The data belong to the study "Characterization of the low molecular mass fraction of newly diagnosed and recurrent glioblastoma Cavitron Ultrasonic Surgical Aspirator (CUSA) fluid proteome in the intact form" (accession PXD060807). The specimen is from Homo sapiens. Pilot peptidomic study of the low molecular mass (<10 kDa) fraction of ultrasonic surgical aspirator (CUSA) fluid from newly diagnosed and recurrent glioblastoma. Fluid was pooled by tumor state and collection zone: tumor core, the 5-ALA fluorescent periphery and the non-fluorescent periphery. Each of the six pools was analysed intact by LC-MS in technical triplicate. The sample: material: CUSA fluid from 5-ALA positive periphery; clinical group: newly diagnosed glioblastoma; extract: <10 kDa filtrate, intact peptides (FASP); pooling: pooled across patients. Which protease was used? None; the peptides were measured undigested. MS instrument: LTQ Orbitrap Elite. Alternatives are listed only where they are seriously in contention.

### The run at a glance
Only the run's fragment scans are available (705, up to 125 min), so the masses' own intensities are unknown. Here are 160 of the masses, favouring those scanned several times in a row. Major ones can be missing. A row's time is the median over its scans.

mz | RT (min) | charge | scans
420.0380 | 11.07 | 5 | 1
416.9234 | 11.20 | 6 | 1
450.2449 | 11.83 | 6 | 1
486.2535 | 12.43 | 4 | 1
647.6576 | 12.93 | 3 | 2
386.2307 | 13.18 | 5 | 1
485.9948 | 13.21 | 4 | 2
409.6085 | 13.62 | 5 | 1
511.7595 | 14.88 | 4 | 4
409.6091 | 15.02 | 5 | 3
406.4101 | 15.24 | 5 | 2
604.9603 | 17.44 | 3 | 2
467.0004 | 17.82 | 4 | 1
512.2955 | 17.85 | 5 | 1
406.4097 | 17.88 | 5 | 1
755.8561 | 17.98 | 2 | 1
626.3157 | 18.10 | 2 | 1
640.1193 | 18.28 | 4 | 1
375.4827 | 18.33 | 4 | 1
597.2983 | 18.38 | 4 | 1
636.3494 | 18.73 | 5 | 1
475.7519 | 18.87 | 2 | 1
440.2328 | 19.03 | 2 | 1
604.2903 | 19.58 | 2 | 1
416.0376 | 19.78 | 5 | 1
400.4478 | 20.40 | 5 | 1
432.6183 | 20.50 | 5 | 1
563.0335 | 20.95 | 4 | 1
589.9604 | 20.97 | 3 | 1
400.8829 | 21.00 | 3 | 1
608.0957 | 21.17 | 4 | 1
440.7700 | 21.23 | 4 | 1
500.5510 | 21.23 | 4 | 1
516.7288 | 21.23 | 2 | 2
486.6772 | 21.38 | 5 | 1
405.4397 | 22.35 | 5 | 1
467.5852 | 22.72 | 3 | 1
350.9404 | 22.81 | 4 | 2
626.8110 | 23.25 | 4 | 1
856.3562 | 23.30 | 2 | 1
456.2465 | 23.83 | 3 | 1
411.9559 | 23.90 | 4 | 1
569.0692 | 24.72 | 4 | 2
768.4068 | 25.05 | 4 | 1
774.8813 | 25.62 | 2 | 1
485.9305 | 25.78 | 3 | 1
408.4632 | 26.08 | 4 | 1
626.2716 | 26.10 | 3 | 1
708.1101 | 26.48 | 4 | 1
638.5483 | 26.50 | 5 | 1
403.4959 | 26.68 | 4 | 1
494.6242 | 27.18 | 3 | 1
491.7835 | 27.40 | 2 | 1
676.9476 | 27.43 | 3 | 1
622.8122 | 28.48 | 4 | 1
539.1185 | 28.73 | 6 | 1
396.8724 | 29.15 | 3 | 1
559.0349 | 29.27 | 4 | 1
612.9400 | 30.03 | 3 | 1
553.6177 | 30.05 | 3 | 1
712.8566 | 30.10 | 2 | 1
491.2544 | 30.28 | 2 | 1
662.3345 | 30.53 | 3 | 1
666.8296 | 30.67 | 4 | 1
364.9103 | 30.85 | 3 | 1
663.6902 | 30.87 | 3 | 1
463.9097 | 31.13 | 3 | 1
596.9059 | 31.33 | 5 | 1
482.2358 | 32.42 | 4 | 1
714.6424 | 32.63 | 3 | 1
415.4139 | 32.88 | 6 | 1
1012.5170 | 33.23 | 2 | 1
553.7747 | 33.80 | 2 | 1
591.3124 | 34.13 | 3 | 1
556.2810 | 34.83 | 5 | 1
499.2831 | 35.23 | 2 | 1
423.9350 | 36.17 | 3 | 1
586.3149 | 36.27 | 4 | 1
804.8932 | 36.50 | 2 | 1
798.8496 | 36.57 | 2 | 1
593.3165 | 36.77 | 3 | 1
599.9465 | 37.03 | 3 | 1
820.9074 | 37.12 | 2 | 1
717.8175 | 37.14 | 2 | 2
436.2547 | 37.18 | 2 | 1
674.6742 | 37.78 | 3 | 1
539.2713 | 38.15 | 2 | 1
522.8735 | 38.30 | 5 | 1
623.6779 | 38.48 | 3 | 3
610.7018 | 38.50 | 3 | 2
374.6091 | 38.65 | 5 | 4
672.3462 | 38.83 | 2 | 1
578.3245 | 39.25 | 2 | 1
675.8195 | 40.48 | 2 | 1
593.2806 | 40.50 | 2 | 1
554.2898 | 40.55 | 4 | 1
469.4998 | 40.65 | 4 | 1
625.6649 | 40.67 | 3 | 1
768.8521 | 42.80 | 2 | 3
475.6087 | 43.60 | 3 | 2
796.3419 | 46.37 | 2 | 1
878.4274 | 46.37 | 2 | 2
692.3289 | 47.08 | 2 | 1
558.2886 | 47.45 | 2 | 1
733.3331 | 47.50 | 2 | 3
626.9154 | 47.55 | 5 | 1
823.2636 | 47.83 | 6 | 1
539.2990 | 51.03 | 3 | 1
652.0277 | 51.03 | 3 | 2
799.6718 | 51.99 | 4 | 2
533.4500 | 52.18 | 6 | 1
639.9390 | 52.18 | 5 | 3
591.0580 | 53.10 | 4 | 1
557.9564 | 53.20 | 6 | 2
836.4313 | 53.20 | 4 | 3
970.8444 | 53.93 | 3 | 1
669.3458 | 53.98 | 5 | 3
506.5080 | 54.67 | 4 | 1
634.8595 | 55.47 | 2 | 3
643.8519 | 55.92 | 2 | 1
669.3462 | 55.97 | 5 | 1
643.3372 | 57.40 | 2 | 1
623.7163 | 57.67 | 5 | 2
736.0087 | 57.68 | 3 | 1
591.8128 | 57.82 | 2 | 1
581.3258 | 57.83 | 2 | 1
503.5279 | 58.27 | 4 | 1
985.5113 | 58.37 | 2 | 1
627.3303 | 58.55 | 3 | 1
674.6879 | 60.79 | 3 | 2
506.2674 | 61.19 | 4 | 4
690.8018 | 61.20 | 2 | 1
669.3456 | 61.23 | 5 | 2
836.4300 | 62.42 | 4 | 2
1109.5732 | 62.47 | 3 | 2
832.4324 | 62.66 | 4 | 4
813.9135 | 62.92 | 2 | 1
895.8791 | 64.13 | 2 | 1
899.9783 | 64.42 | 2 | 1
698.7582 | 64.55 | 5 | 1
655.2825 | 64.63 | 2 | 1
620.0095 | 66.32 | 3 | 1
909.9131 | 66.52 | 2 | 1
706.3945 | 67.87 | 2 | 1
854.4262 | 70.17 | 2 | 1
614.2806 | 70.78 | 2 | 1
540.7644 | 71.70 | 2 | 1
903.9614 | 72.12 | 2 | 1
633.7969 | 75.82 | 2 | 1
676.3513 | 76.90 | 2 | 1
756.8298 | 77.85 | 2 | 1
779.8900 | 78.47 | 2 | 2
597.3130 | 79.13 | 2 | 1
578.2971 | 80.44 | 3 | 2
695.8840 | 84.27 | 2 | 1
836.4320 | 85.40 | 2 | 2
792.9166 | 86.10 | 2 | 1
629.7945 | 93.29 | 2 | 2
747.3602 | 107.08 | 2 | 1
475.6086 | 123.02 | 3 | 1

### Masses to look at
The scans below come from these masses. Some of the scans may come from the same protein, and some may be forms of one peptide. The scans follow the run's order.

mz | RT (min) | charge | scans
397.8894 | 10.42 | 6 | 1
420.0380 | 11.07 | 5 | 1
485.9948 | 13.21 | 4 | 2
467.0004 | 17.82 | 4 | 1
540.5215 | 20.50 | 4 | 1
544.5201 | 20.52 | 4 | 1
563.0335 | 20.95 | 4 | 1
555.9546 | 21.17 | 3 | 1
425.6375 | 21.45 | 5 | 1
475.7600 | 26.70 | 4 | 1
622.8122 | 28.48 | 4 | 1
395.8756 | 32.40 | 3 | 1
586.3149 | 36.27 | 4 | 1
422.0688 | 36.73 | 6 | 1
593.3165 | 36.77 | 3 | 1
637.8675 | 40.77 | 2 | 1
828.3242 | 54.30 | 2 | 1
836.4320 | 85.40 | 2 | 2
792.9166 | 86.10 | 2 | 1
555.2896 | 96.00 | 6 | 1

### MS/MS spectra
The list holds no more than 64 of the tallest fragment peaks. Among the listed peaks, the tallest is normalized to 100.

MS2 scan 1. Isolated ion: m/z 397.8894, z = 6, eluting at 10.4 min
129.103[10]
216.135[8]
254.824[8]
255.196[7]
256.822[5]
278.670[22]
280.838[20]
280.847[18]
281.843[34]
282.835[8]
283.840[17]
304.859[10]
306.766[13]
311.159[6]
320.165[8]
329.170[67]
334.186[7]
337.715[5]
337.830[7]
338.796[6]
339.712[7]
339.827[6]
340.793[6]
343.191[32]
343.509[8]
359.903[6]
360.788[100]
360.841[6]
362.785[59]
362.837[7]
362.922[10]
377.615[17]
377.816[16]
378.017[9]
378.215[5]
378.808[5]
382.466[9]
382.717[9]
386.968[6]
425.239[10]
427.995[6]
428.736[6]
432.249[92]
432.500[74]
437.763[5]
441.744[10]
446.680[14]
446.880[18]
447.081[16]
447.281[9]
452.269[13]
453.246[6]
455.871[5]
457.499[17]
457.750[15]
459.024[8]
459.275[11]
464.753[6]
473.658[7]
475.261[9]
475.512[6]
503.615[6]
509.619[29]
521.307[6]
Likeliest peptide: RKAEGDAKGDKAKVKDEPQRR (90%)
Source protein: Non-histone chromosomal protein HMG-17 (HMGN2, P05204)
Explained peaks: 278.670 is y4^2 | 320.165 is b6-H2O^2 | 329.170 is b6^2 | 334.186 is y5-H2O^2 | 343.191 is y5^2 | 343.509 is b10^3 | 428.736 is b8^2 | 452.269 is y11^3 | 459.275 is y3 | 464.753 is y7^2 | 509.619 is y13^3

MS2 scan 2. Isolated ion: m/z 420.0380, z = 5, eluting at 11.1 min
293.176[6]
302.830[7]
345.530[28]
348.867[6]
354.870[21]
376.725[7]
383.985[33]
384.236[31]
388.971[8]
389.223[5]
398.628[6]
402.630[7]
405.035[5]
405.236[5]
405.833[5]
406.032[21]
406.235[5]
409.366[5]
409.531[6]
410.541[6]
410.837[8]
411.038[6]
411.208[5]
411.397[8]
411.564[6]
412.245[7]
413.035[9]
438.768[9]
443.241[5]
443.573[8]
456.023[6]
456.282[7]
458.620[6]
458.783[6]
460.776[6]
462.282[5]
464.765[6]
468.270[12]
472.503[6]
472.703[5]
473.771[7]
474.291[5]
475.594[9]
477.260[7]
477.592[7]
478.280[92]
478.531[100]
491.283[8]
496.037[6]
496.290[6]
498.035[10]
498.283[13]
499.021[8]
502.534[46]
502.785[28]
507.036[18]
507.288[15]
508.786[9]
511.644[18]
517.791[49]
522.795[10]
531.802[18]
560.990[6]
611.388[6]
Likeliest peptide: GETKKKFKDPNAPKRPPSA (90%)
Source protein: High mobility group protein B1 (HMGB1, P09429) (or a close relative)
Explained peaks: 345.530 is y10^3 | 354.870 is b9^3 | 376.725 is y7^2 | 412.245 is y8^2 | 474.291 is b8^2 | 475.594 is y13^3 | 508.786 is y10-H2O^2 | 517.791 is y10^2 | 522.795 is b9-H2O^2 | 531.802 is b9^2 | 560.990 is y15^3

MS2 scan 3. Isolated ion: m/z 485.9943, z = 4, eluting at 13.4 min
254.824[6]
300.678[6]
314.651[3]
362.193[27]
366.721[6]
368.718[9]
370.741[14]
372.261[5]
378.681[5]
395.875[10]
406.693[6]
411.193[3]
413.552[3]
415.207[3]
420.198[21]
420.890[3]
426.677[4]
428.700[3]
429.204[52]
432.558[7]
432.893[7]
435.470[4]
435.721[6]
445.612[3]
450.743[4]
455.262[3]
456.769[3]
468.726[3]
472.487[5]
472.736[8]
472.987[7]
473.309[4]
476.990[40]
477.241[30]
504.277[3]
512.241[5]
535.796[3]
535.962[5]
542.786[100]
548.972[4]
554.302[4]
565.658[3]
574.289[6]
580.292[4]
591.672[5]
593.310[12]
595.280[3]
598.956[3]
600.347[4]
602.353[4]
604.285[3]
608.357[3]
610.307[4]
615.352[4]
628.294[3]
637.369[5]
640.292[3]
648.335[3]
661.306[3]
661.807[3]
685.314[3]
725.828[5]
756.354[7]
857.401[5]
Likeliest peptide: SPKAEDGATPSPSNETPKK (99%)
Source protein: Myristoylated alanine-rich C-kinase substrate (MARCKS, P29966)
Explained peaks: 314.651 is b6^2 | 362.193 is y10^3 | 372.261 is y3 | 378.681 is b8^2 | 395.875 is y11^3 | 420.198 is b9-H2O^2 | 429.204 is b9^2 | 450.743 is y8^2 | 468.726 is b10-H2O^2 | 473.309 is y4 | 512.241 is b11-H2O^2 | 542.786 is y10^2 | 593.310 is y11^2 | 598.956 is b18^3 | 602.353 is y5 | 604.285 is b13-H2O^2 | 628.294 is b6 | 648.335 is y13-H2O^2 | 661.306 is b14-H2O^2 | 661.807 is b14-H2O^2 M+1 | 685.314 is b7 | 725.828 is b15-H2O^2 | 756.354 is b8 | 857.401 is b9

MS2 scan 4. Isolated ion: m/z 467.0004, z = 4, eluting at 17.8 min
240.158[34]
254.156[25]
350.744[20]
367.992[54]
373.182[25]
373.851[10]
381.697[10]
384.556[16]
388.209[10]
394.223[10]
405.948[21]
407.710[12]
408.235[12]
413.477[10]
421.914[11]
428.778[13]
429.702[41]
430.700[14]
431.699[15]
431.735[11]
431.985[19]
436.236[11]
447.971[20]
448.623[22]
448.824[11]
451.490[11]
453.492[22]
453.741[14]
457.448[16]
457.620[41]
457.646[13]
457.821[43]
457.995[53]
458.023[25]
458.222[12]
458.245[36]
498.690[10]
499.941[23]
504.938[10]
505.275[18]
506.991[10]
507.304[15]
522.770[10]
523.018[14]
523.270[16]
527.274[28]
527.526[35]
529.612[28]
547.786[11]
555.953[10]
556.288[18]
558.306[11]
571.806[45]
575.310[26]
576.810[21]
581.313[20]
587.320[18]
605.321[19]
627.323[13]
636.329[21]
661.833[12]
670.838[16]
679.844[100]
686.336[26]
Likeliest peptide: AKHAVSEGTKAVTKYTSS (99%)
Source protein: Histone H2B type 1-H (H2BC9, Q93079) (or a close relative)
Explained peaks: 254.156 is b5^2 | 381.697 is b8-H2O^2 | 408.235 is b4 | 505.275 is b10^2 | 507.304 is b5 | 555.953 is y16^3 | 556.288 is y16^3 M+1 | 558.306 is b16^3 | 571.806 is y11^2 | 587.320 is b17^3 | 627.323 is y12-H2O^2 | 636.329 is y12^2 | 670.838 is y13-H2O^2 | 679.844 is y13^2 | 686.336 is y6

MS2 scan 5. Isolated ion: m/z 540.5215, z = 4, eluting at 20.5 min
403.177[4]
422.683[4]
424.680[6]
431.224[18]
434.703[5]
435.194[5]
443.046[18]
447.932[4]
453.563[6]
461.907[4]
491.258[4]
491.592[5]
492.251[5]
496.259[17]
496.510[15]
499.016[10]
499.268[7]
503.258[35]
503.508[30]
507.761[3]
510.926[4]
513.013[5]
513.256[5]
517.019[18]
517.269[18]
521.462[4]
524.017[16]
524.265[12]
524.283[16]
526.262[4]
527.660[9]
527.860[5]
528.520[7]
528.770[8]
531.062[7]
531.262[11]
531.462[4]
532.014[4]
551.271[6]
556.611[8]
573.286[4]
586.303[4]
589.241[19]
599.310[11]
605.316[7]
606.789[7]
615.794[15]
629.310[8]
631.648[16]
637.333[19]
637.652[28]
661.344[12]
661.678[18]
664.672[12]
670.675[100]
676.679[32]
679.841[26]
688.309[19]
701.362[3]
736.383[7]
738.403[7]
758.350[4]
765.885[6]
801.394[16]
Likeliest peptide: MRDGEVIKESKQEHKDVM (99%)
Source protein: Glial fibrillary acidic protein (GFAP, P14136)
Explained peaks: 403.177 is b3 | 434.703 is y7-H2O^2 | 435.194 is y7-NH3^2 | 453.563 is y11^3 | 491.258 is y12^3 | 491.592 is y12^3 M+1 | 492.251 is y4 | 507.761 is y8^2 | 510.926 is b13^3 | 524.283 is y13^3 | 551.271 is y9^2 | 556.611 is b14^3 | 573.286 is b10^2 | 586.303 is y15^3 | 589.241 is b5 | 599.310 is b15^3 | 606.789 is y10-H2O^2 | 615.794 is y10^2 | 629.310 is y5 | 637.333 is b11^2 | 637.652 is b16^3 | 670.675 is b17^3 | 676.679 is y17^3 | 679.841 is y11^2 | 688.309 is b6 | 701.362 is b12^2 | 736.383 is y12^2 | 758.350 is y6 | 765.885 is b13^2 | 801.394 is b7

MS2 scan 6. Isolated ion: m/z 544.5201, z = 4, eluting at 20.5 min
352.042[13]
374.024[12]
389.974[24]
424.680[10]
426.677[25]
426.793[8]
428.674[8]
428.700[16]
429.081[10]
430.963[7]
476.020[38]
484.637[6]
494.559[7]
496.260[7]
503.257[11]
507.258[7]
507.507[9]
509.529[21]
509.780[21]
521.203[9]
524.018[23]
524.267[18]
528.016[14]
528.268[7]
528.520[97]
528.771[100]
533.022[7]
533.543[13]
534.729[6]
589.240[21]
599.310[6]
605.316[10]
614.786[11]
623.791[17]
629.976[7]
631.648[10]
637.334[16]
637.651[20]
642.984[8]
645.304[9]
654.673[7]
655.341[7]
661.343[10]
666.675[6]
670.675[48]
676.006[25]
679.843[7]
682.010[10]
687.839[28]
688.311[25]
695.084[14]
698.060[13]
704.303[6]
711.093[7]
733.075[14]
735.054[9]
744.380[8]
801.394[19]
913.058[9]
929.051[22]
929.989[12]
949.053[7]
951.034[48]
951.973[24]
Against scan 5, the neutral mass is about 15.99 Da heavier. The peaks in common include scan 5's b5, b6, b7, b11^2, b15^3, b16^3 and b17^3. Shifted by that mass, divided by the ion's charge: that scan's y5 to 645.304, y10^2 to 623.791, y11^2 to 687.839, y12^2 to 744.380, y17^3 to 682.010.
Likeliest peptide: MRDGEVIKESKQEHKDVM(ox) (95%)
Source protein: Glial fibrillary acidic protein (GFAP, P14136)
Explained peaks: 528.520 is prec-CH4SO^4 | 528.771 is prec-CH4SO^4 M+1 | 589.240 is b5 | 599.310 is b15^3 | 614.786 is y10-H2O^2 | 623.791 is y10^2 | 629.976 is y16^3 | 637.334 is b11^2 | 637.651 is b16^3 | 645.304 is y5 | 670.675 is b17^3 | 682.010 is y17^3 | 687.839 is y11^2 | 688.311 is b6 | 744.380 is y12^2 | 801.394 is b7

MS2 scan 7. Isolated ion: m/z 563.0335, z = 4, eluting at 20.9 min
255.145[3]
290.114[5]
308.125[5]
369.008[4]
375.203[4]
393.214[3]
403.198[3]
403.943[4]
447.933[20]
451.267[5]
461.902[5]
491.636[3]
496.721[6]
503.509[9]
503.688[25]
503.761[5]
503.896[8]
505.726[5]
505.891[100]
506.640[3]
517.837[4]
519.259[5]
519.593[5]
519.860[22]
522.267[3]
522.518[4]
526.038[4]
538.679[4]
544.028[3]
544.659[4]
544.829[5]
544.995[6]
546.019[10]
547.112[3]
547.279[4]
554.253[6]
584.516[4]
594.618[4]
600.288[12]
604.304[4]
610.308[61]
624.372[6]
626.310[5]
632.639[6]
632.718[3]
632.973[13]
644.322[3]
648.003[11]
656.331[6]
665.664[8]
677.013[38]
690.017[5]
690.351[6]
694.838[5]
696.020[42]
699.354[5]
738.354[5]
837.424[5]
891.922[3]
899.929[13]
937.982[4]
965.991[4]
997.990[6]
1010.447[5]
Likeliest peptide: YGSLPQKSHGRTQDENPVVH (99%)
Source protein: Myelin basic protein (MBP, P02686)
Explained peaks: 255.145 is y2 | 290.114 is b3-H2O | 308.125 is b3 | 403.198 is b4-H2O | 451.267 is y4 | 519.259 is b14^3 | 519.593 is b14^3 M+1 | 522.267 is y19^4 | 522.518 is y19^4 M+1 | 600.288 is b16^3 | 610.308 is y16^3 | 626.310 is y11^2 | 632.639 is b17^3 | 632.973 is b17^3 M+1 | 648.003 is y17^3 | 665.664 is b18^3 | 677.013 is y18^3 | 694.838 is y12^2 | 696.020 is y19^3 | 738.354 is y13^2 | 899.929 is b16^2 | 997.990 is b18^2

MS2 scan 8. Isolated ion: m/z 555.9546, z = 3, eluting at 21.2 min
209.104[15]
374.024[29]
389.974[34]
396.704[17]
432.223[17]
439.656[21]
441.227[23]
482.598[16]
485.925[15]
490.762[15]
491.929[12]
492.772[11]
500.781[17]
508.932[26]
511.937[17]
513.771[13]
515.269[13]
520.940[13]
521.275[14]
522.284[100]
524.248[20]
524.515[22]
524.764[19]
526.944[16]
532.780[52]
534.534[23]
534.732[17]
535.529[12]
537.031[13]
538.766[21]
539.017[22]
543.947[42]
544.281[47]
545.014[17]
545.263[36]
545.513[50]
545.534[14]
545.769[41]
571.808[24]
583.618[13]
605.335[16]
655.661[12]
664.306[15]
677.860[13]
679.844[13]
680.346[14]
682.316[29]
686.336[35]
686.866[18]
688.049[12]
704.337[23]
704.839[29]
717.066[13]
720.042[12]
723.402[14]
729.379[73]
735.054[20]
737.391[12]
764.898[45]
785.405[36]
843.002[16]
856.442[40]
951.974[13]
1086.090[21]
Compared with scan 4, this peptide measures about 199.13 Da lighter. Shared peaks include scan 4's y6, y11^2 and y13^2. Moved by the same mass: scan 4's b4 to 209.104 (b2 here).
Likeliest peptide: HAVSEGTKAVTKYTSS (99%)
Source protein: Histone H2B type 1-H (H2BC9, Q93079) (or a close relative)
Explained peaks: 209.104 is b2 | 396.704 is b8-H2O^2 | 432.223 is b9-H2O^2 | 441.227 is b9^2 | 490.762 is b10^2 | 492.772 is y9^2 | 524.248 is b5 | 571.808 is y11^2 | 605.335 is b12^2 | 664.306 is b7-H2O | 677.860 is b13-H2O^2 | 679.844 is y13^2 | 680.346 is y13^2 M+1 | 682.316 is b7 | 686.336 is y6 | 686.866 is b13^2 | 729.379 is y14^2 | 737.391 is b14^2 | 764.898 is y15^2 | 785.405 is y7 | 856.442 is y8

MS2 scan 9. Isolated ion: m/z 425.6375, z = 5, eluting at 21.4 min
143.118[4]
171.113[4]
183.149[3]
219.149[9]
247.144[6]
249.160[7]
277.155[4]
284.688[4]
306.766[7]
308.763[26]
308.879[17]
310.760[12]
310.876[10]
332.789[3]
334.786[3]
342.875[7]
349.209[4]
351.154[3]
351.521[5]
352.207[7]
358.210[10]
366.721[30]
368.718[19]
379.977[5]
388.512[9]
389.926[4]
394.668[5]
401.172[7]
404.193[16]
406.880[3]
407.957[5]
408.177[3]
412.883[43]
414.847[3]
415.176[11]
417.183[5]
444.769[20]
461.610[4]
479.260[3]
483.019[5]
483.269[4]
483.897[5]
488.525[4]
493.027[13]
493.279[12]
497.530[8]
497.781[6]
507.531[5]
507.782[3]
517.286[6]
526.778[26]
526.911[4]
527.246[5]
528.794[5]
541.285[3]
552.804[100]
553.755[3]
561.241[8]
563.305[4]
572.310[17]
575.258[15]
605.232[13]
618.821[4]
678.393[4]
Likeliest peptide: PLAKDLLHPSPEEEKRKH (90%)
Source protein: Small ribosomal subunit protein eS27 (RPS27, P42677)
Explained peaks: 183.149 is a2 | 284.688 is y4^2 | 349.209 is y5^2 | 351.521 is y8^3 | 358.210 is b10^3 | 412.883 is y10^3 | 444.769 is b8^2 | 479.260 is internal DLLH | 526.778 is y8^2 | 618.821 is y10^2

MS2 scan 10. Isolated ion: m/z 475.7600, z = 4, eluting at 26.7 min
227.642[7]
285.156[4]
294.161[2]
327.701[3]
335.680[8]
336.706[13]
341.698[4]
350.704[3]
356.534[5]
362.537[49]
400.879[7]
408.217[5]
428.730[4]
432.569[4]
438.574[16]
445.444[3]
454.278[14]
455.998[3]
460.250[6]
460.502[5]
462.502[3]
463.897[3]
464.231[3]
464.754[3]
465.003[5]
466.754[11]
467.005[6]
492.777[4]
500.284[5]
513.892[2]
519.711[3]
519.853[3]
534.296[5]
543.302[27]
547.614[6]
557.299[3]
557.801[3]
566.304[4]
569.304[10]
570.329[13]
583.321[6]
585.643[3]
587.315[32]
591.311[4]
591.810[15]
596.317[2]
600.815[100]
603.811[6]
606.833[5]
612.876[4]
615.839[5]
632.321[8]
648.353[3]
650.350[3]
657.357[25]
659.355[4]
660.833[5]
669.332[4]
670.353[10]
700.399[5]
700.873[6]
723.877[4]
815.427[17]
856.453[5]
Likeliest peptide: IRETSLDTKSVSEGHLK (99%)
Source protein: Glial fibrillary acidic protein (GFAP, P14136)
Explained peaks: 227.642 is y4^2 | 285.156 is b5-H2O^2 | 294.161 is b5^2 | 335.680 is y6^2 | 341.698 is b6-H2O^2 | 350.704 is b6^2 | 362.537 is y10^3 | 400.879 is y11^3 | 408.217 is b7^2 | 428.730 is y8^2 | 438.574 is y12^3 | 454.278 is y4 | 492.777 is y9^2 | 500.284 is b4 | 534.296 is y10-H2O^2 | 543.302 is y10^2 | 547.614 is b15^3 | 557.299 is b10-H2O^2 | 557.801 is b10-H2O^2 M+1 | 566.304 is b10^2 | 569.304 is b5-H2O | 583.321 is y5 | 587.315 is b5 | 591.810 is y11-H2O^2 | 596.317 is y16^3 | 600.815 is y11^2 | 606.833 is b11-H2O^2 | 615.839 is b11^2 | 648.353 is y12-H2O^2 | 650.350 is b12-H2O^2 | 657.357 is y12^2 | 659.355 is b12^2 | 670.353 is y6 | 700.399 is b6 | 700.873 is y13^2 | 723.877 is b13^2 | 815.427 is b7 | 856.453 is y8

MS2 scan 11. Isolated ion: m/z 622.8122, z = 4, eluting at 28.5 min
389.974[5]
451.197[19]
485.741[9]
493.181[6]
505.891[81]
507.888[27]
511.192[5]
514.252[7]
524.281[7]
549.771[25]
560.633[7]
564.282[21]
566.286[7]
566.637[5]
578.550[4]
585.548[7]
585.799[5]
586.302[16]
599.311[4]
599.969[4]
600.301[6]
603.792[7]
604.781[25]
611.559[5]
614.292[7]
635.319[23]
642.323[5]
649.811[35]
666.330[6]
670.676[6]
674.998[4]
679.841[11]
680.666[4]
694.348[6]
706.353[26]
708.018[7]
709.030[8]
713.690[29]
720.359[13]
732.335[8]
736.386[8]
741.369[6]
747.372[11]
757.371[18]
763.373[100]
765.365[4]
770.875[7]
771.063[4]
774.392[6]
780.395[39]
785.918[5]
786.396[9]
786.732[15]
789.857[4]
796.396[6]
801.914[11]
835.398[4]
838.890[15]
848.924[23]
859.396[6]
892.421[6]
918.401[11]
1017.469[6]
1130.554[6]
Compared with scan 5, the neutral mass is about 329.16 Da heavier. Recurring here: that scan's y11^2, y12^2, y13^3 and y15^3. Moved by the same mass, divided by the ion's charge: scan 5's b3 to 732.335 (b6 here), b5 to 918.401 (b8 here), b6 to 1017.469 (b9 here), b7 to 1130.554 (b10 here), b11^2 to 801.914 (b14^2 here).
Likeliest peptide: TVEMRDGEVIKESKQEHKDVM (99%)
Source protein: Glial fibrillary acidic protein (GFAP, P14136)
Explained peaks: 524.281 is y13^3 | 586.302 is y15^3 | 666.330 is b17^3 | 679.841 is y11^2 | 694.348 is b12^2 | 709.030 is b18^3 | 720.359 is y18^3 | 732.335 is b6 | 736.386 is y12^2 | 747.372 is b19^3 | 763.373 is y19^3 | 780.395 is b20^3 | 785.918 is y13^2 | 796.396 is y20^3 | 801.914 is b14^2 | 918.401 is b8 | 1017.469 is b9 | 1130.554 is b10

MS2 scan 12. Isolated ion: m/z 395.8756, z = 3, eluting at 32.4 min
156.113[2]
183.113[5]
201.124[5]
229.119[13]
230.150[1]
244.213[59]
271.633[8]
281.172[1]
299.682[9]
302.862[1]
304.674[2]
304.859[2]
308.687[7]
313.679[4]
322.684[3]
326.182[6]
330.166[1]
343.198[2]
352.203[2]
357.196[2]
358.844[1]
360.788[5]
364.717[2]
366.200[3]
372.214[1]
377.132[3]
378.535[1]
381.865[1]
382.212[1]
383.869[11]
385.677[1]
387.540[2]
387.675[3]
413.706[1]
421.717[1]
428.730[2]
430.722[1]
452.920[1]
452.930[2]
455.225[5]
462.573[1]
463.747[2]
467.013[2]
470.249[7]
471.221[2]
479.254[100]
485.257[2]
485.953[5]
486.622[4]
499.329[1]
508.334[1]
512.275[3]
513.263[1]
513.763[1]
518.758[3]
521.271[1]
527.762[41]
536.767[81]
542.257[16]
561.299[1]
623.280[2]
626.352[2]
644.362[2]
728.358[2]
Likeliest peptide: LDTKSVSEGHL (95%)
Source protein: Glial fibrillary acidic protein (GFAP, P14136)
Explained peaks: 201.124 is a2 | 229.119 is b2 | 230.150 is internal TK | 271.633 is y5^2 | 313.679 is b6-H2O^2 | 322.684 is b6^2 | 326.182 is y3 | 330.166 is b3 | 357.196 is b7-H2O^2 | 366.200 is b7^2 | 421.717 is b8-H2O^2 | 428.730 is y8^2 | 430.722 is b8^2 | 455.225 is y4 | 470.249 is y9-H2O^2 | 479.254 is y9^2 | 518.758 is b10-H2O^2 | 527.762 is b10^2 | 536.767 is y10^2 | 542.257 is y5 | 626.352 is b6-H2O | 644.362 is b6 | 728.358 is y7

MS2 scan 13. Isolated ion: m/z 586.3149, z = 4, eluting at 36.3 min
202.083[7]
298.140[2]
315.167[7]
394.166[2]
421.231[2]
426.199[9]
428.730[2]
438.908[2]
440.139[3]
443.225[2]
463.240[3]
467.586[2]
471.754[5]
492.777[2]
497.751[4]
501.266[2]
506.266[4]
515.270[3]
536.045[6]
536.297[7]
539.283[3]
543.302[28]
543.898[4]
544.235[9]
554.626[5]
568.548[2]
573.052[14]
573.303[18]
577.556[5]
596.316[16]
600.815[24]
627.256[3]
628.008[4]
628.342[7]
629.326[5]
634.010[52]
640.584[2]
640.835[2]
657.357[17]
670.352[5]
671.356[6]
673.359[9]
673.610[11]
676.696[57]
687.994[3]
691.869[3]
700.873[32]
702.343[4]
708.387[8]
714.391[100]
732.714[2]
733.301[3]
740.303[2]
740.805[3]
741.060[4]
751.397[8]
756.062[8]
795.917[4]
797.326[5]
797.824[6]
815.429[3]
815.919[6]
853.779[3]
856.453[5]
Relative to scan 10, this peptide measures about 442.22 Da heavier. The peaks in common include that scan's y8, y8^2, y9^2, y10^2, y11^2, y12^2, y13^2 and y16^3. Moved by the same mass, divided by the ion's charge: scan 10's b5^2 to 515.270 (b9^2 here), b7^2 to 629.326 (b11^2 here).
Likeliest peptide: SNLQIRETSLDTKSVSEGHLK (99%)
Source protein: Glial fibrillary acidic protein (GFAP, P14136)
Explained peaks: 202.083 is b2 | 298.140 is b3-NH3 | 315.167 is b3 | 421.231 is b7^2 | 426.199 is b4-NH3 | 428.730 is y8^2 | 443.225 is b4 | 463.240 is b8-NH3^2 | 467.586 is y13^3 | 471.754 is b8^2 | 492.777 is y9^2 | 501.266 is y14^3 | 506.266 is b9-H2O^2 | 515.270 is b9^2 | 536.045 is y19^4 | 536.297 is y19^4 M+1 | 539.283 is b5-NH3 | 543.302 is y10^2 | 596.316 is y16^3 | 600.815 is y11^2 | 629.326 is b11^2 | 634.010 is y17^3 | 657.357 is y12^2 | 670.352 is y6 | 676.696 is y18^3 | 691.869 is y13-H2O^2 | 700.873 is y13^2 | 714.391 is y19^3 | 732.714 is b20^3 | 751.397 is y14^2 | 815.919 is y15^2 | 856.453 is y8

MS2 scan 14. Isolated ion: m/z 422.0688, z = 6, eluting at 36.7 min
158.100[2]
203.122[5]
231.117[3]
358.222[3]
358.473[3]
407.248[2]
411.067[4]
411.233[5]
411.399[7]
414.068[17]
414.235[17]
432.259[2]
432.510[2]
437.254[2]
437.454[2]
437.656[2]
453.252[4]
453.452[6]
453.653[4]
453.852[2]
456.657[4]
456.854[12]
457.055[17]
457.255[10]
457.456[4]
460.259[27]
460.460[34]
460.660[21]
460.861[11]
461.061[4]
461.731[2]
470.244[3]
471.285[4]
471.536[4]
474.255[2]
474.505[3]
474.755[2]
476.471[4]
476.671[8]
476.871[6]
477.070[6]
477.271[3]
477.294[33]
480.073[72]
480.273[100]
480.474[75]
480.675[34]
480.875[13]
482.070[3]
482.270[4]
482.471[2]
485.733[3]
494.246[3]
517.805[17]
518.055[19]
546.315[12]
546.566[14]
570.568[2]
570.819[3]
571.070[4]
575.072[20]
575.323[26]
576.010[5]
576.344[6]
Likeliest peptide: MVDNWRPAQPLKNRQIKASFK (70%) or EHRRKYERKREEREIKER (5%)
The evidence is split between these peptides.
Source protein: Carbonic anhydrase 2 (CA2, P00918), if the peptide is right
Explained peaks, taking the likeliest candidate: 203.122 is a2 | 231.117 is b2 | 407.248 is y10^3 | 477.294 is y12^3 | 485.733 is b8^2 | 546.315 is y9^2 | 576.010 is y15^3 | 576.344 is y15^3 M+1

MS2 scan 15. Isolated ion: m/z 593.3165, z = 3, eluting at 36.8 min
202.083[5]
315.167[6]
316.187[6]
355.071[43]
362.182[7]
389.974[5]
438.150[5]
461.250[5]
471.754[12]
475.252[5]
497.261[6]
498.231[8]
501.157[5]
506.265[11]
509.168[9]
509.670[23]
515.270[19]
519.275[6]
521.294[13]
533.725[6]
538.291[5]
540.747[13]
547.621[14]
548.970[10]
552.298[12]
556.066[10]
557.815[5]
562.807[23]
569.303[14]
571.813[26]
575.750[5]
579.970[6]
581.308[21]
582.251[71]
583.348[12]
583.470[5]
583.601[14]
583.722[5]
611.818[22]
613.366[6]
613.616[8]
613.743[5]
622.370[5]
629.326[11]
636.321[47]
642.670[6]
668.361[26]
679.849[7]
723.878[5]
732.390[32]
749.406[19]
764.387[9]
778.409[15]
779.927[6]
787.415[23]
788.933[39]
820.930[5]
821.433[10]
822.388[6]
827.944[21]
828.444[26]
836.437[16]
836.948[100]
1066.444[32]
Compared with scan 13, the neutral mass is about 564.30 Da lighter. Recurring here: scan 13's b2, b3, b8^2, b9^2 and b11^2.
Likeliest peptide: SNLQIRETSLDTKSVS (99%)
Source protein: Glial fibrillary acidic protein (GFAP, P14136)
Explained peaks: 202.083 is b2 | 315.167 is b3 | 471.754 is b8^2 | 506.265 is b9-H2O^2 | 515.270 is b9^2 | 521.294 is y5 | 562.807 is b10-H2O^2 | 571.813 is b10^2 | 611.818 is y11^2 | 629.326 is b11^2 | 636.321 is y6 | 668.361 is y12^2 | 679.849 is b12^2 | 723.878 is y13-NH3^2 | 732.390 is y13^2 | 749.406 is y7 | 778.409 is b14-H2O^2 | 779.927 is y14-H2O^2 | 787.415 is b14^2 | 788.933 is y14^2 | 827.944 is b15-H2O^2 | 828.444 is b15-H2O^2 M+1 | 836.437 is y8 | 836.948 is b15^2

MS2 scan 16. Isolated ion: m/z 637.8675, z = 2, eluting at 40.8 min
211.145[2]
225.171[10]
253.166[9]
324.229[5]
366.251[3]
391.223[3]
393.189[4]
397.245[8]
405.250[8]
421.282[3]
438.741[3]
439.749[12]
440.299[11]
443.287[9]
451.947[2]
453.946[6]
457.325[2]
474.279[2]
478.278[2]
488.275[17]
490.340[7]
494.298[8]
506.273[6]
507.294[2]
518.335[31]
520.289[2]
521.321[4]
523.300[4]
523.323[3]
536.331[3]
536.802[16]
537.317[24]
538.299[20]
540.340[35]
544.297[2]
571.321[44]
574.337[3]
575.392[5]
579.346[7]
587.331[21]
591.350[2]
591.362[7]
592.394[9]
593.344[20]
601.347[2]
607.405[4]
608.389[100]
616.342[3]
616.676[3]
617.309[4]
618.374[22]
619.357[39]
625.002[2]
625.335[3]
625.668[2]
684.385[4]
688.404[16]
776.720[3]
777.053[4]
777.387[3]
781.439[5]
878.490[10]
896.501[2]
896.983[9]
Likeliest peptide: YPARVPPPPPIA (99%)
Source protein: Heterogeneous nuclear ribonucleoproteins C1/C2 (HNRNPC, P07910)
Explained peaks: 391.223 is b7^2 | 397.245 is y4 | 405.250 is internal PPPI | 439.749 is b8^2 | 488.275 is b9^2 | 494.298 is y5 | 521.321 is internal PARVP | 536.802 is b10^2 | 587.331 is b5 | 591.350 is y6 | 593.344 is b11^2 | 618.374 is internal PARVPP | 684.385 is b6 | 688.404 is y7 | 781.439 is b7 | 878.490 is b8

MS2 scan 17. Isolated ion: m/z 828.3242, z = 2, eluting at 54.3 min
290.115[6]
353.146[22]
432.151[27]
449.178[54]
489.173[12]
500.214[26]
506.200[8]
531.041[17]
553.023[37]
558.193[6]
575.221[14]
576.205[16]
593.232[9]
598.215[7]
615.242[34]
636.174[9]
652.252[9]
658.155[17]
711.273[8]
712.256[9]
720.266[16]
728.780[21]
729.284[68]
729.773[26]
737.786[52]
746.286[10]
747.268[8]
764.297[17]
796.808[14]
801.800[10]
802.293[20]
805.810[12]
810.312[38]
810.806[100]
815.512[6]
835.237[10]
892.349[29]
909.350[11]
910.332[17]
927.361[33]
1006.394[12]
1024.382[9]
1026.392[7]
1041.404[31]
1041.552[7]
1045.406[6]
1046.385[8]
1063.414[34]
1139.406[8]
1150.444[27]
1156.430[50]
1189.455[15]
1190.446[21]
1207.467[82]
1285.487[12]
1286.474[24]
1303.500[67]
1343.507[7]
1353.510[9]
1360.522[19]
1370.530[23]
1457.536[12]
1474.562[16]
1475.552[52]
Likeliest peptide: GGGNYGSGNYNDFGNY (99%)
Source protein: Heterogeneous nuclear ribonucleoproteins A2/B1 (HNRNPA2B1, P22626)
Explained peaks: 353.146 is y3 | 432.151 is b5-NH3 | 449.178 is b5 | 489.173 is b6-NH3 | 500.214 is y4 | 506.200 is b6 | 575.221 is b7-H2O | 576.205 is b7-NH3 | 593.232 is b7 | 598.215 is y5-NH3 | 615.242 is y5 | 711.273 is y6-H2O | 712.256 is y6-NH3 | 729.284 is y6 | 746.286 is b9-H2O | 747.268 is b9-NH3 | 764.297 is b9 | 892.349 is y7 | 909.350 is b10-H2O | 910.332 is b10-NH3 | 927.361 is b10 | 1006.394 is y8 | 1024.382 is b11-NH3 | 1041.404 is b11 | 1045.406 is y9-H2O | 1046.385 is y9-NH3 | 1063.414 is y9 | 1139.406 is b12-NH3 | 1150.444 is y10 | 1156.430 is b12 | 1189.455 is y11-H2O | 1190.446 is y11-NH3 | 1207.467 is y11 | 1285.487 is b13-H2O | 1286.474 is b13-NH3 | 1303.500 is b13 | 1353.510 is y12-NH3 | 1360.522 is b14 | 1370.530 is y12 | 1457.536 is b15-NH3 | 1474.562 is b15

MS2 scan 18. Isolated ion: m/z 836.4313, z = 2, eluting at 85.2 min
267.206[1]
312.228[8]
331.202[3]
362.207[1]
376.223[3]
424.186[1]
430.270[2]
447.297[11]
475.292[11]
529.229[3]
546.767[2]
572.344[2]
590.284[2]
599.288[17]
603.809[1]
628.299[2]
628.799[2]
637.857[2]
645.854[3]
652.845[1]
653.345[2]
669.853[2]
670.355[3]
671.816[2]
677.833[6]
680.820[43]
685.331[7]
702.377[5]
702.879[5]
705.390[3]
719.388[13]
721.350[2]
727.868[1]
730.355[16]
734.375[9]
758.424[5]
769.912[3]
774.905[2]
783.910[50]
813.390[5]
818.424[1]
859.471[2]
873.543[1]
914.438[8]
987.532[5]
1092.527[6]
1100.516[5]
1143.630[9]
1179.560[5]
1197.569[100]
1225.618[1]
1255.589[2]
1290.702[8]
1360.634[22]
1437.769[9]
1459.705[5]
Likeliest peptide: LVVYPWTQRFFES (99%)
Source protein: Hemoglobin subunit beta (HBB, P68871) (or a close relative)
Explained peaks: 312.228 is b3 | 362.207 is internal VVY | 424.186 is internal FFE | 447.297 is a4 | 475.292 is b4 | 529.229 is y4 | 572.344 is b5 | 590.284 is y9-H2O^2 | 599.288 is y9^2 | 645.854 is b10^2 | 671.816 is y10-H2O^2 | 680.820 is y10^2 | 685.331 is y5 | 719.388 is b11^2 | 721.350 is y11-H2O^2 | 730.355 is y11^2 | 758.424 is b6 | 774.905 is b12-H2O^2 | 783.910 is b12^2 | 813.390 is y6 | 859.471 is b7 | 914.438 is y7 | 987.532 is b8 | 1100.516 is y8 | 1143.630 is b9 | 1179.560 is y9-H2O | 1197.569 is y9 | 1290.702 is b10 | 1360.634 is y10 | 1437.769 is b11 | 1459.705 is y11

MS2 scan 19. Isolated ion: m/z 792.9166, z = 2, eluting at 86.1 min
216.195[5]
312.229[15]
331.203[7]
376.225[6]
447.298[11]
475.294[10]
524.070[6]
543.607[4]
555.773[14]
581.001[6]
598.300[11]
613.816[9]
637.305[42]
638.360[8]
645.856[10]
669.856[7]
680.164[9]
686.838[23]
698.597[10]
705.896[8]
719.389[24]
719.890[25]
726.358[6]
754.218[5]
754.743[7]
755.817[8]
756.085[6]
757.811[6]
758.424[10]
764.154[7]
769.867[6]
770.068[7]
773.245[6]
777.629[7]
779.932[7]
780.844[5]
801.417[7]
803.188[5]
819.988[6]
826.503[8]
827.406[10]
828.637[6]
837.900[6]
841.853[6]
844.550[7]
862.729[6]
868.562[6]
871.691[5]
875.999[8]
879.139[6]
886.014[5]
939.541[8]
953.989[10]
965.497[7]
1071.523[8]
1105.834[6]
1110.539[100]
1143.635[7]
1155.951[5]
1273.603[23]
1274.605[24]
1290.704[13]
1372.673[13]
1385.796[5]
Compared with scan 18, this peptide measures about 87.03 Da lighter. The peaks in common include that scan's b3, b4, b6, b9, b10, b10^2 and b11^2. Shifted by that mass, divided by the ion's charge: scan 18's y5 to 598.300 (y4 here), y6 to 726.358 (y5 here), y7 to 827.406 (y6 here), y9 to 1110.539 (y8 here), y9^2 to 555.773 (y8^2 here).
Likeliest peptide: LVVYPWTQRFFE (99%)
Source protein: Hemoglobin subunit beta (HBB, P68871) (or a close relative)
Explained peaks: 312.229 is b3 | 447.298 is a4 | 475.294 is b4 | 555.773 is y8^2 | 598.300 is y4 | 637.305 is y9^2 | 645.856 is b10^2 | 686.838 is y10^2 | 719.389 is b11^2 | 719.890 is b11^2 M+1 | 726.358 is y5 | 758.424 is b6 | 827.406 is y6 | 1110.539 is y8 | 1143.635 is b9 | 1273.603 is y9 | 1274.605 is y9 M+1 | 1290.704 is b10 | 1372.673 is y10

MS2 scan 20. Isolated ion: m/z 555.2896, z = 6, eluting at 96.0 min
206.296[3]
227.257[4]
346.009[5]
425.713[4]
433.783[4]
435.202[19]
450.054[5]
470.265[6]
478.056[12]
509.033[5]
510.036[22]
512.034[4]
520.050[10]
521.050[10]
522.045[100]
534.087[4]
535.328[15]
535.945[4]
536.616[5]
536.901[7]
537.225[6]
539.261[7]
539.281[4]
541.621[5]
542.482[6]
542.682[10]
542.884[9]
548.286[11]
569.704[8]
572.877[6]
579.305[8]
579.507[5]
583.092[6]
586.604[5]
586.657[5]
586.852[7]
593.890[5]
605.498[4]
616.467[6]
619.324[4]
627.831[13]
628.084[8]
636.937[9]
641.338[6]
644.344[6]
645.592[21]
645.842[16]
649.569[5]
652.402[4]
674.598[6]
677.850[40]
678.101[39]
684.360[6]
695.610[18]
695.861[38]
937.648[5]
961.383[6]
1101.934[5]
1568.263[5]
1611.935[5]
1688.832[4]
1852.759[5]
Likeliest peptide: none found

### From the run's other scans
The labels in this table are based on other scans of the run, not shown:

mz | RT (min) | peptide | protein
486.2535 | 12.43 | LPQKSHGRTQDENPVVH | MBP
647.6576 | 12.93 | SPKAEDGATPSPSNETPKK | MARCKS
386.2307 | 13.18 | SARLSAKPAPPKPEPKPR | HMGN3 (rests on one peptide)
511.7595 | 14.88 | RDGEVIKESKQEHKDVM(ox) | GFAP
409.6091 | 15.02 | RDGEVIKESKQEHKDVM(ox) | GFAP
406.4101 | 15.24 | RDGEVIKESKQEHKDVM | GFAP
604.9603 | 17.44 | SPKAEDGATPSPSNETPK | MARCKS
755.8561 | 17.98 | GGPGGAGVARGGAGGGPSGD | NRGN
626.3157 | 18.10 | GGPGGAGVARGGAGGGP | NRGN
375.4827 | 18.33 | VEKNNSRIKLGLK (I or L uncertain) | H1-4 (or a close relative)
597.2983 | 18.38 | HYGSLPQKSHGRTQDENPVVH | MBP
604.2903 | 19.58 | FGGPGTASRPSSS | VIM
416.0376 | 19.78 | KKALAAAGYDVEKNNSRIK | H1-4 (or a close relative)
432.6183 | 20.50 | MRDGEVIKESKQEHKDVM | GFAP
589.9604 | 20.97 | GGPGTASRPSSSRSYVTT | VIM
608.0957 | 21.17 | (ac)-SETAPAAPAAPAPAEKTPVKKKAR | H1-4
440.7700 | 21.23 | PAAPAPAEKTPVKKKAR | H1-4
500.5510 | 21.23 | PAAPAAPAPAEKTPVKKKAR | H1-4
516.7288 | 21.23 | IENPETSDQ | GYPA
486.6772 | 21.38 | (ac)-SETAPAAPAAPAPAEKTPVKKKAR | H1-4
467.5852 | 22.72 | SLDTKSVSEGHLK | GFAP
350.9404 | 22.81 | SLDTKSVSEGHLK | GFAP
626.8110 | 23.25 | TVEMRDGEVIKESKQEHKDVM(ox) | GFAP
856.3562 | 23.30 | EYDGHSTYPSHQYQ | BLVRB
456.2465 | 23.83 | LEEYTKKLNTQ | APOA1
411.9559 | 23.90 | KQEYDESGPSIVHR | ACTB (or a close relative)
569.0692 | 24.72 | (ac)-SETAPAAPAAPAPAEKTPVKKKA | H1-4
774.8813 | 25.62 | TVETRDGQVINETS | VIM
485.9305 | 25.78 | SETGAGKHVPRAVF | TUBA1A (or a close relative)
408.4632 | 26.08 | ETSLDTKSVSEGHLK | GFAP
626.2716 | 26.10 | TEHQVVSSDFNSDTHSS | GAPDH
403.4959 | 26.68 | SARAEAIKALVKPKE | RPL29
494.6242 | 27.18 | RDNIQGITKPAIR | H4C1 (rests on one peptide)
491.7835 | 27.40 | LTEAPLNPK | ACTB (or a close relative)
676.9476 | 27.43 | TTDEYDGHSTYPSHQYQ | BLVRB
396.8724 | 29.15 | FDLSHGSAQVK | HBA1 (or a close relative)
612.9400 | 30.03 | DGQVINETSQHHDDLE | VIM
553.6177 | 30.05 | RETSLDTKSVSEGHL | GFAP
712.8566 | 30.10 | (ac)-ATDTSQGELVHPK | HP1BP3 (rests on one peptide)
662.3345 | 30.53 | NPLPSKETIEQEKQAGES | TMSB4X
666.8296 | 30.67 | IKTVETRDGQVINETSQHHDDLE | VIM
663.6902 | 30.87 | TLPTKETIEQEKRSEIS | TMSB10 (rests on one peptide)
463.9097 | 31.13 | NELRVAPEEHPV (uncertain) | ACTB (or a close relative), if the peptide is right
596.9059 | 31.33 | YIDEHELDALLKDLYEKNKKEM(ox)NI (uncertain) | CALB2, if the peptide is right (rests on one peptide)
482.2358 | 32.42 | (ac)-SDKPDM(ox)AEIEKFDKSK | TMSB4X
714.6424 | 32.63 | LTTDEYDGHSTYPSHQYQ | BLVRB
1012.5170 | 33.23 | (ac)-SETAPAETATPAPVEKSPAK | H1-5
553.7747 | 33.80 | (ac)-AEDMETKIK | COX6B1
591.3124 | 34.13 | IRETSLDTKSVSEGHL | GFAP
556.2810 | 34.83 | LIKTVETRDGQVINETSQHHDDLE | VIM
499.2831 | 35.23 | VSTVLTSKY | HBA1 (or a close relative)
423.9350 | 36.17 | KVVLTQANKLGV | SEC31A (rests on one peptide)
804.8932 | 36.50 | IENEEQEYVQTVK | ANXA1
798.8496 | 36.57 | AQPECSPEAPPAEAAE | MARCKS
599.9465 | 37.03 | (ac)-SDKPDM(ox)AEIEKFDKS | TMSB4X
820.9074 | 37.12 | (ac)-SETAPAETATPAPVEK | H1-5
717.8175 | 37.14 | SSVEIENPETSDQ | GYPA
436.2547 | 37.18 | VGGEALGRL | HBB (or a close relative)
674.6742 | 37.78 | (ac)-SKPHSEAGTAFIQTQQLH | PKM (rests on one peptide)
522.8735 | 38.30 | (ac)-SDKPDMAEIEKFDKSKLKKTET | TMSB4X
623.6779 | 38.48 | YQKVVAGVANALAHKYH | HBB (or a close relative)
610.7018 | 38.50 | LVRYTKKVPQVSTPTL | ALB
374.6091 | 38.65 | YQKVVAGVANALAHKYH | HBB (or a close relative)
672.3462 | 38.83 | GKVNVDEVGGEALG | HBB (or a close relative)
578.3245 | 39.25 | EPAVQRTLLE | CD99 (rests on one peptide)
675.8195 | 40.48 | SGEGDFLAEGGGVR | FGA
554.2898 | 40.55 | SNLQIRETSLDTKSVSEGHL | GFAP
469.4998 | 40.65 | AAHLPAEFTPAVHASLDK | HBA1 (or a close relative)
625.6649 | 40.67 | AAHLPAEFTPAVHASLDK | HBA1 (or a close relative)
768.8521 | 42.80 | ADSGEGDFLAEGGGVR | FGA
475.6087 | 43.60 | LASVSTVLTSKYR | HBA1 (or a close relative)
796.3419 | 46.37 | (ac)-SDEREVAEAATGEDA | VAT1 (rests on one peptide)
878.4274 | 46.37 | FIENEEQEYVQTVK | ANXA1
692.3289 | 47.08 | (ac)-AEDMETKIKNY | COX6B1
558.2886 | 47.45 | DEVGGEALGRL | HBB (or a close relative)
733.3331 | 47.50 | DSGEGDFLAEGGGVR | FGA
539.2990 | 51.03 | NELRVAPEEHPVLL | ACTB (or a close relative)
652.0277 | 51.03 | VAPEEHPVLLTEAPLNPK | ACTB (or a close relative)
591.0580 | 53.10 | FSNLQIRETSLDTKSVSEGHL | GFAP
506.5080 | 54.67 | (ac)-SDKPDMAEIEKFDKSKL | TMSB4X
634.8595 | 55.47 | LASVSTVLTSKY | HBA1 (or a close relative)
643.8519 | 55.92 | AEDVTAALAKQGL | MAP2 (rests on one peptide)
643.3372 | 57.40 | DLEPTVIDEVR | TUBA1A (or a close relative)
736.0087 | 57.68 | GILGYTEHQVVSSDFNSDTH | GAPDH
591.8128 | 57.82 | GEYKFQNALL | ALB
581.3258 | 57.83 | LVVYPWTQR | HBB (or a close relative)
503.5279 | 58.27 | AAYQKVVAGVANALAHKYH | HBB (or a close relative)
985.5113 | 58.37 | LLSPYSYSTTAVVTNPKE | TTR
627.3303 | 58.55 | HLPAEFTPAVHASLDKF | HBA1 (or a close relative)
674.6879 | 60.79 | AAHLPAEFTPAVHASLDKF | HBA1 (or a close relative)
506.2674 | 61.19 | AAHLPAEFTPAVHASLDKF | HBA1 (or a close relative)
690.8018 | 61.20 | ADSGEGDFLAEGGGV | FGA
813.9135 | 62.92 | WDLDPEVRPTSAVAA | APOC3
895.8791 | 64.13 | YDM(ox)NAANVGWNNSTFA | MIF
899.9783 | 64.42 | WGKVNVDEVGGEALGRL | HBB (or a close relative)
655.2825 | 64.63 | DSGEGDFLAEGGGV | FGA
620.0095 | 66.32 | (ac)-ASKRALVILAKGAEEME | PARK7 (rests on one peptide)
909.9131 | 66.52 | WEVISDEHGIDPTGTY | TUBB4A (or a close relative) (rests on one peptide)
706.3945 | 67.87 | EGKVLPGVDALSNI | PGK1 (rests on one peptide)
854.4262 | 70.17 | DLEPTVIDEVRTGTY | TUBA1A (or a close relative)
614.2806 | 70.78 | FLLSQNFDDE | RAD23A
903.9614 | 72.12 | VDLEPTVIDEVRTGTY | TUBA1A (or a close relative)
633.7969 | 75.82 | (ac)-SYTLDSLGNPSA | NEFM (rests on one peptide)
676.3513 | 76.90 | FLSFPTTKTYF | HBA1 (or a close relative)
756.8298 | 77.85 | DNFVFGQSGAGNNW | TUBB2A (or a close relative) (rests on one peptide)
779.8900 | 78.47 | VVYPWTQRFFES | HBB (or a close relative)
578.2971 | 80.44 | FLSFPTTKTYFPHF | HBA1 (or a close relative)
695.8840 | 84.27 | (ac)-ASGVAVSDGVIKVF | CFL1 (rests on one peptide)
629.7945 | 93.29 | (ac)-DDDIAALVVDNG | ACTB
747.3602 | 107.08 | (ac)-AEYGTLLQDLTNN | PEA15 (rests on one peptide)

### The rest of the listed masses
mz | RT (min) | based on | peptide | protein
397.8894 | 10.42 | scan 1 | RKAEGDAKGDKAKVKDEPQRR | HMGN2
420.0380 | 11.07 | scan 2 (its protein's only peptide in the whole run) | GETKKKFKDPNAPKRPPSA | HMGB1 (or a close relative) (rests on one peptide)
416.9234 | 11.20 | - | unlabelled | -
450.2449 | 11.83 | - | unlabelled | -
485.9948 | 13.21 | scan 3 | SPKAEDGATPSPSNETPKK | MARCKS
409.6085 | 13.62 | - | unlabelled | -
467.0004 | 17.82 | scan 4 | AKHAVSEGTKAVTKYTSS | H2BC9 (or a close relative)
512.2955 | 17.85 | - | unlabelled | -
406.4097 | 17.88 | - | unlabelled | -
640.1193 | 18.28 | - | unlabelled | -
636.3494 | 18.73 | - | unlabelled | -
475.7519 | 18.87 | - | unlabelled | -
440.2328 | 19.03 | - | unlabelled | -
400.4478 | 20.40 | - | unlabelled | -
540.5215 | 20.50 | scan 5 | MRDGEVIKESKQEHKDVM | GFAP
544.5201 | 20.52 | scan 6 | MRDGEVIKESKQEHKDVM(ox) | GFAP
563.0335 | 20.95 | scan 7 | YGSLPQKSHGRTQDENPVVH | MBP
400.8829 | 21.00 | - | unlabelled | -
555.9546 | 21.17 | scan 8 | HAVSEGTKAVTKYTSS | H2BC9 (or a close relative)
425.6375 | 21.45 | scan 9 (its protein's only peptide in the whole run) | PLAKDLLHPSPEEEKRKH | RPS27 (rests on one peptide)
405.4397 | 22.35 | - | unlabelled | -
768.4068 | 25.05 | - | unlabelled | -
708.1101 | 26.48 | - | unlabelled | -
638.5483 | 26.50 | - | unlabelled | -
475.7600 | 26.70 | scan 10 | IRETSLDTKSVSEGHLK | GFAP
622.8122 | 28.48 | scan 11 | TVEMRDGEVIKESKQEHKDVM | GFAP
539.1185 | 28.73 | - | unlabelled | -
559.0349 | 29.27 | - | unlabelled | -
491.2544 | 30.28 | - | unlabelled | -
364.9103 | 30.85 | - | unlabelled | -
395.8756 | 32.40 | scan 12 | LDTKSVSEGHL | GFAP
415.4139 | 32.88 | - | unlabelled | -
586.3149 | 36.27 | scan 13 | SNLQIRETSLDTKSVSEGHLK | GFAP
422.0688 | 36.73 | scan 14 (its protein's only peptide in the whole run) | MVDNWRPAQPLKNRQIKASFK (uncertain) | CA2, if the peptide is right (rests on one peptide)
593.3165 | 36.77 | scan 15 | SNLQIRETSLDTKSVS | GFAP
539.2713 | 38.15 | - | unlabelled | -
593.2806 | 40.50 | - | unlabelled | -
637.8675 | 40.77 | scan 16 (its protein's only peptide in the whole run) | YPARVPPPPPIA | HNRNPC (rests on one peptide)
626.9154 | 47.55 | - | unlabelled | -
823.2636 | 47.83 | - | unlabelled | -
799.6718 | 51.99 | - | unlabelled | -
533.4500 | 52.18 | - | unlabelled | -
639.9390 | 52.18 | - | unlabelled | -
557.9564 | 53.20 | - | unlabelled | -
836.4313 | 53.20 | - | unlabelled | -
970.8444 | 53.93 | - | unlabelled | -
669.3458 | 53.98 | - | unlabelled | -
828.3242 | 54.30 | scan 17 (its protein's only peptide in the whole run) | GGGNYGSGNYNDFGNY | HNRNPA2B1 (rests on one peptide)
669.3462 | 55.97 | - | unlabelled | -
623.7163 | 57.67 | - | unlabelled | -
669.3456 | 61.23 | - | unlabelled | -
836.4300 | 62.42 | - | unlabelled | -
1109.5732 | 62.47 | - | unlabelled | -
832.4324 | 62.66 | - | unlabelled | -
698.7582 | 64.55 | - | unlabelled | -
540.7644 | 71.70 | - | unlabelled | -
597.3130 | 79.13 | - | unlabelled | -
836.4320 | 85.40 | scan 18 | LVVYPWTQRFFES | HBB (or a close relative)
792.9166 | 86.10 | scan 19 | LVVYPWTQRFFE | HBB (or a close relative)
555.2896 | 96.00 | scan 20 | unlabelled | -
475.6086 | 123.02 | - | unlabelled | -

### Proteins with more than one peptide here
- Scans 4 and 8: 2 peptides of Histone H2B type 1-H (H2BC9, Q93079). These scans cover residues 108-125 of its 126 residues. Each could also come from a close relative.
- Scans 5, 6, 10, 11, 12, 13 and 15: 6 peptides of Glial fibrillary acidic protein (GFAP, P14136). These scans cover residues 385-405 and 412-432 of its 432 residues.
- Scans 18 and 19: 2 peptides of Hemoglobin subunit beta (HBB, P68871). These scans cover residues 33-45 of its 147 residues. Each could also come from a close relative.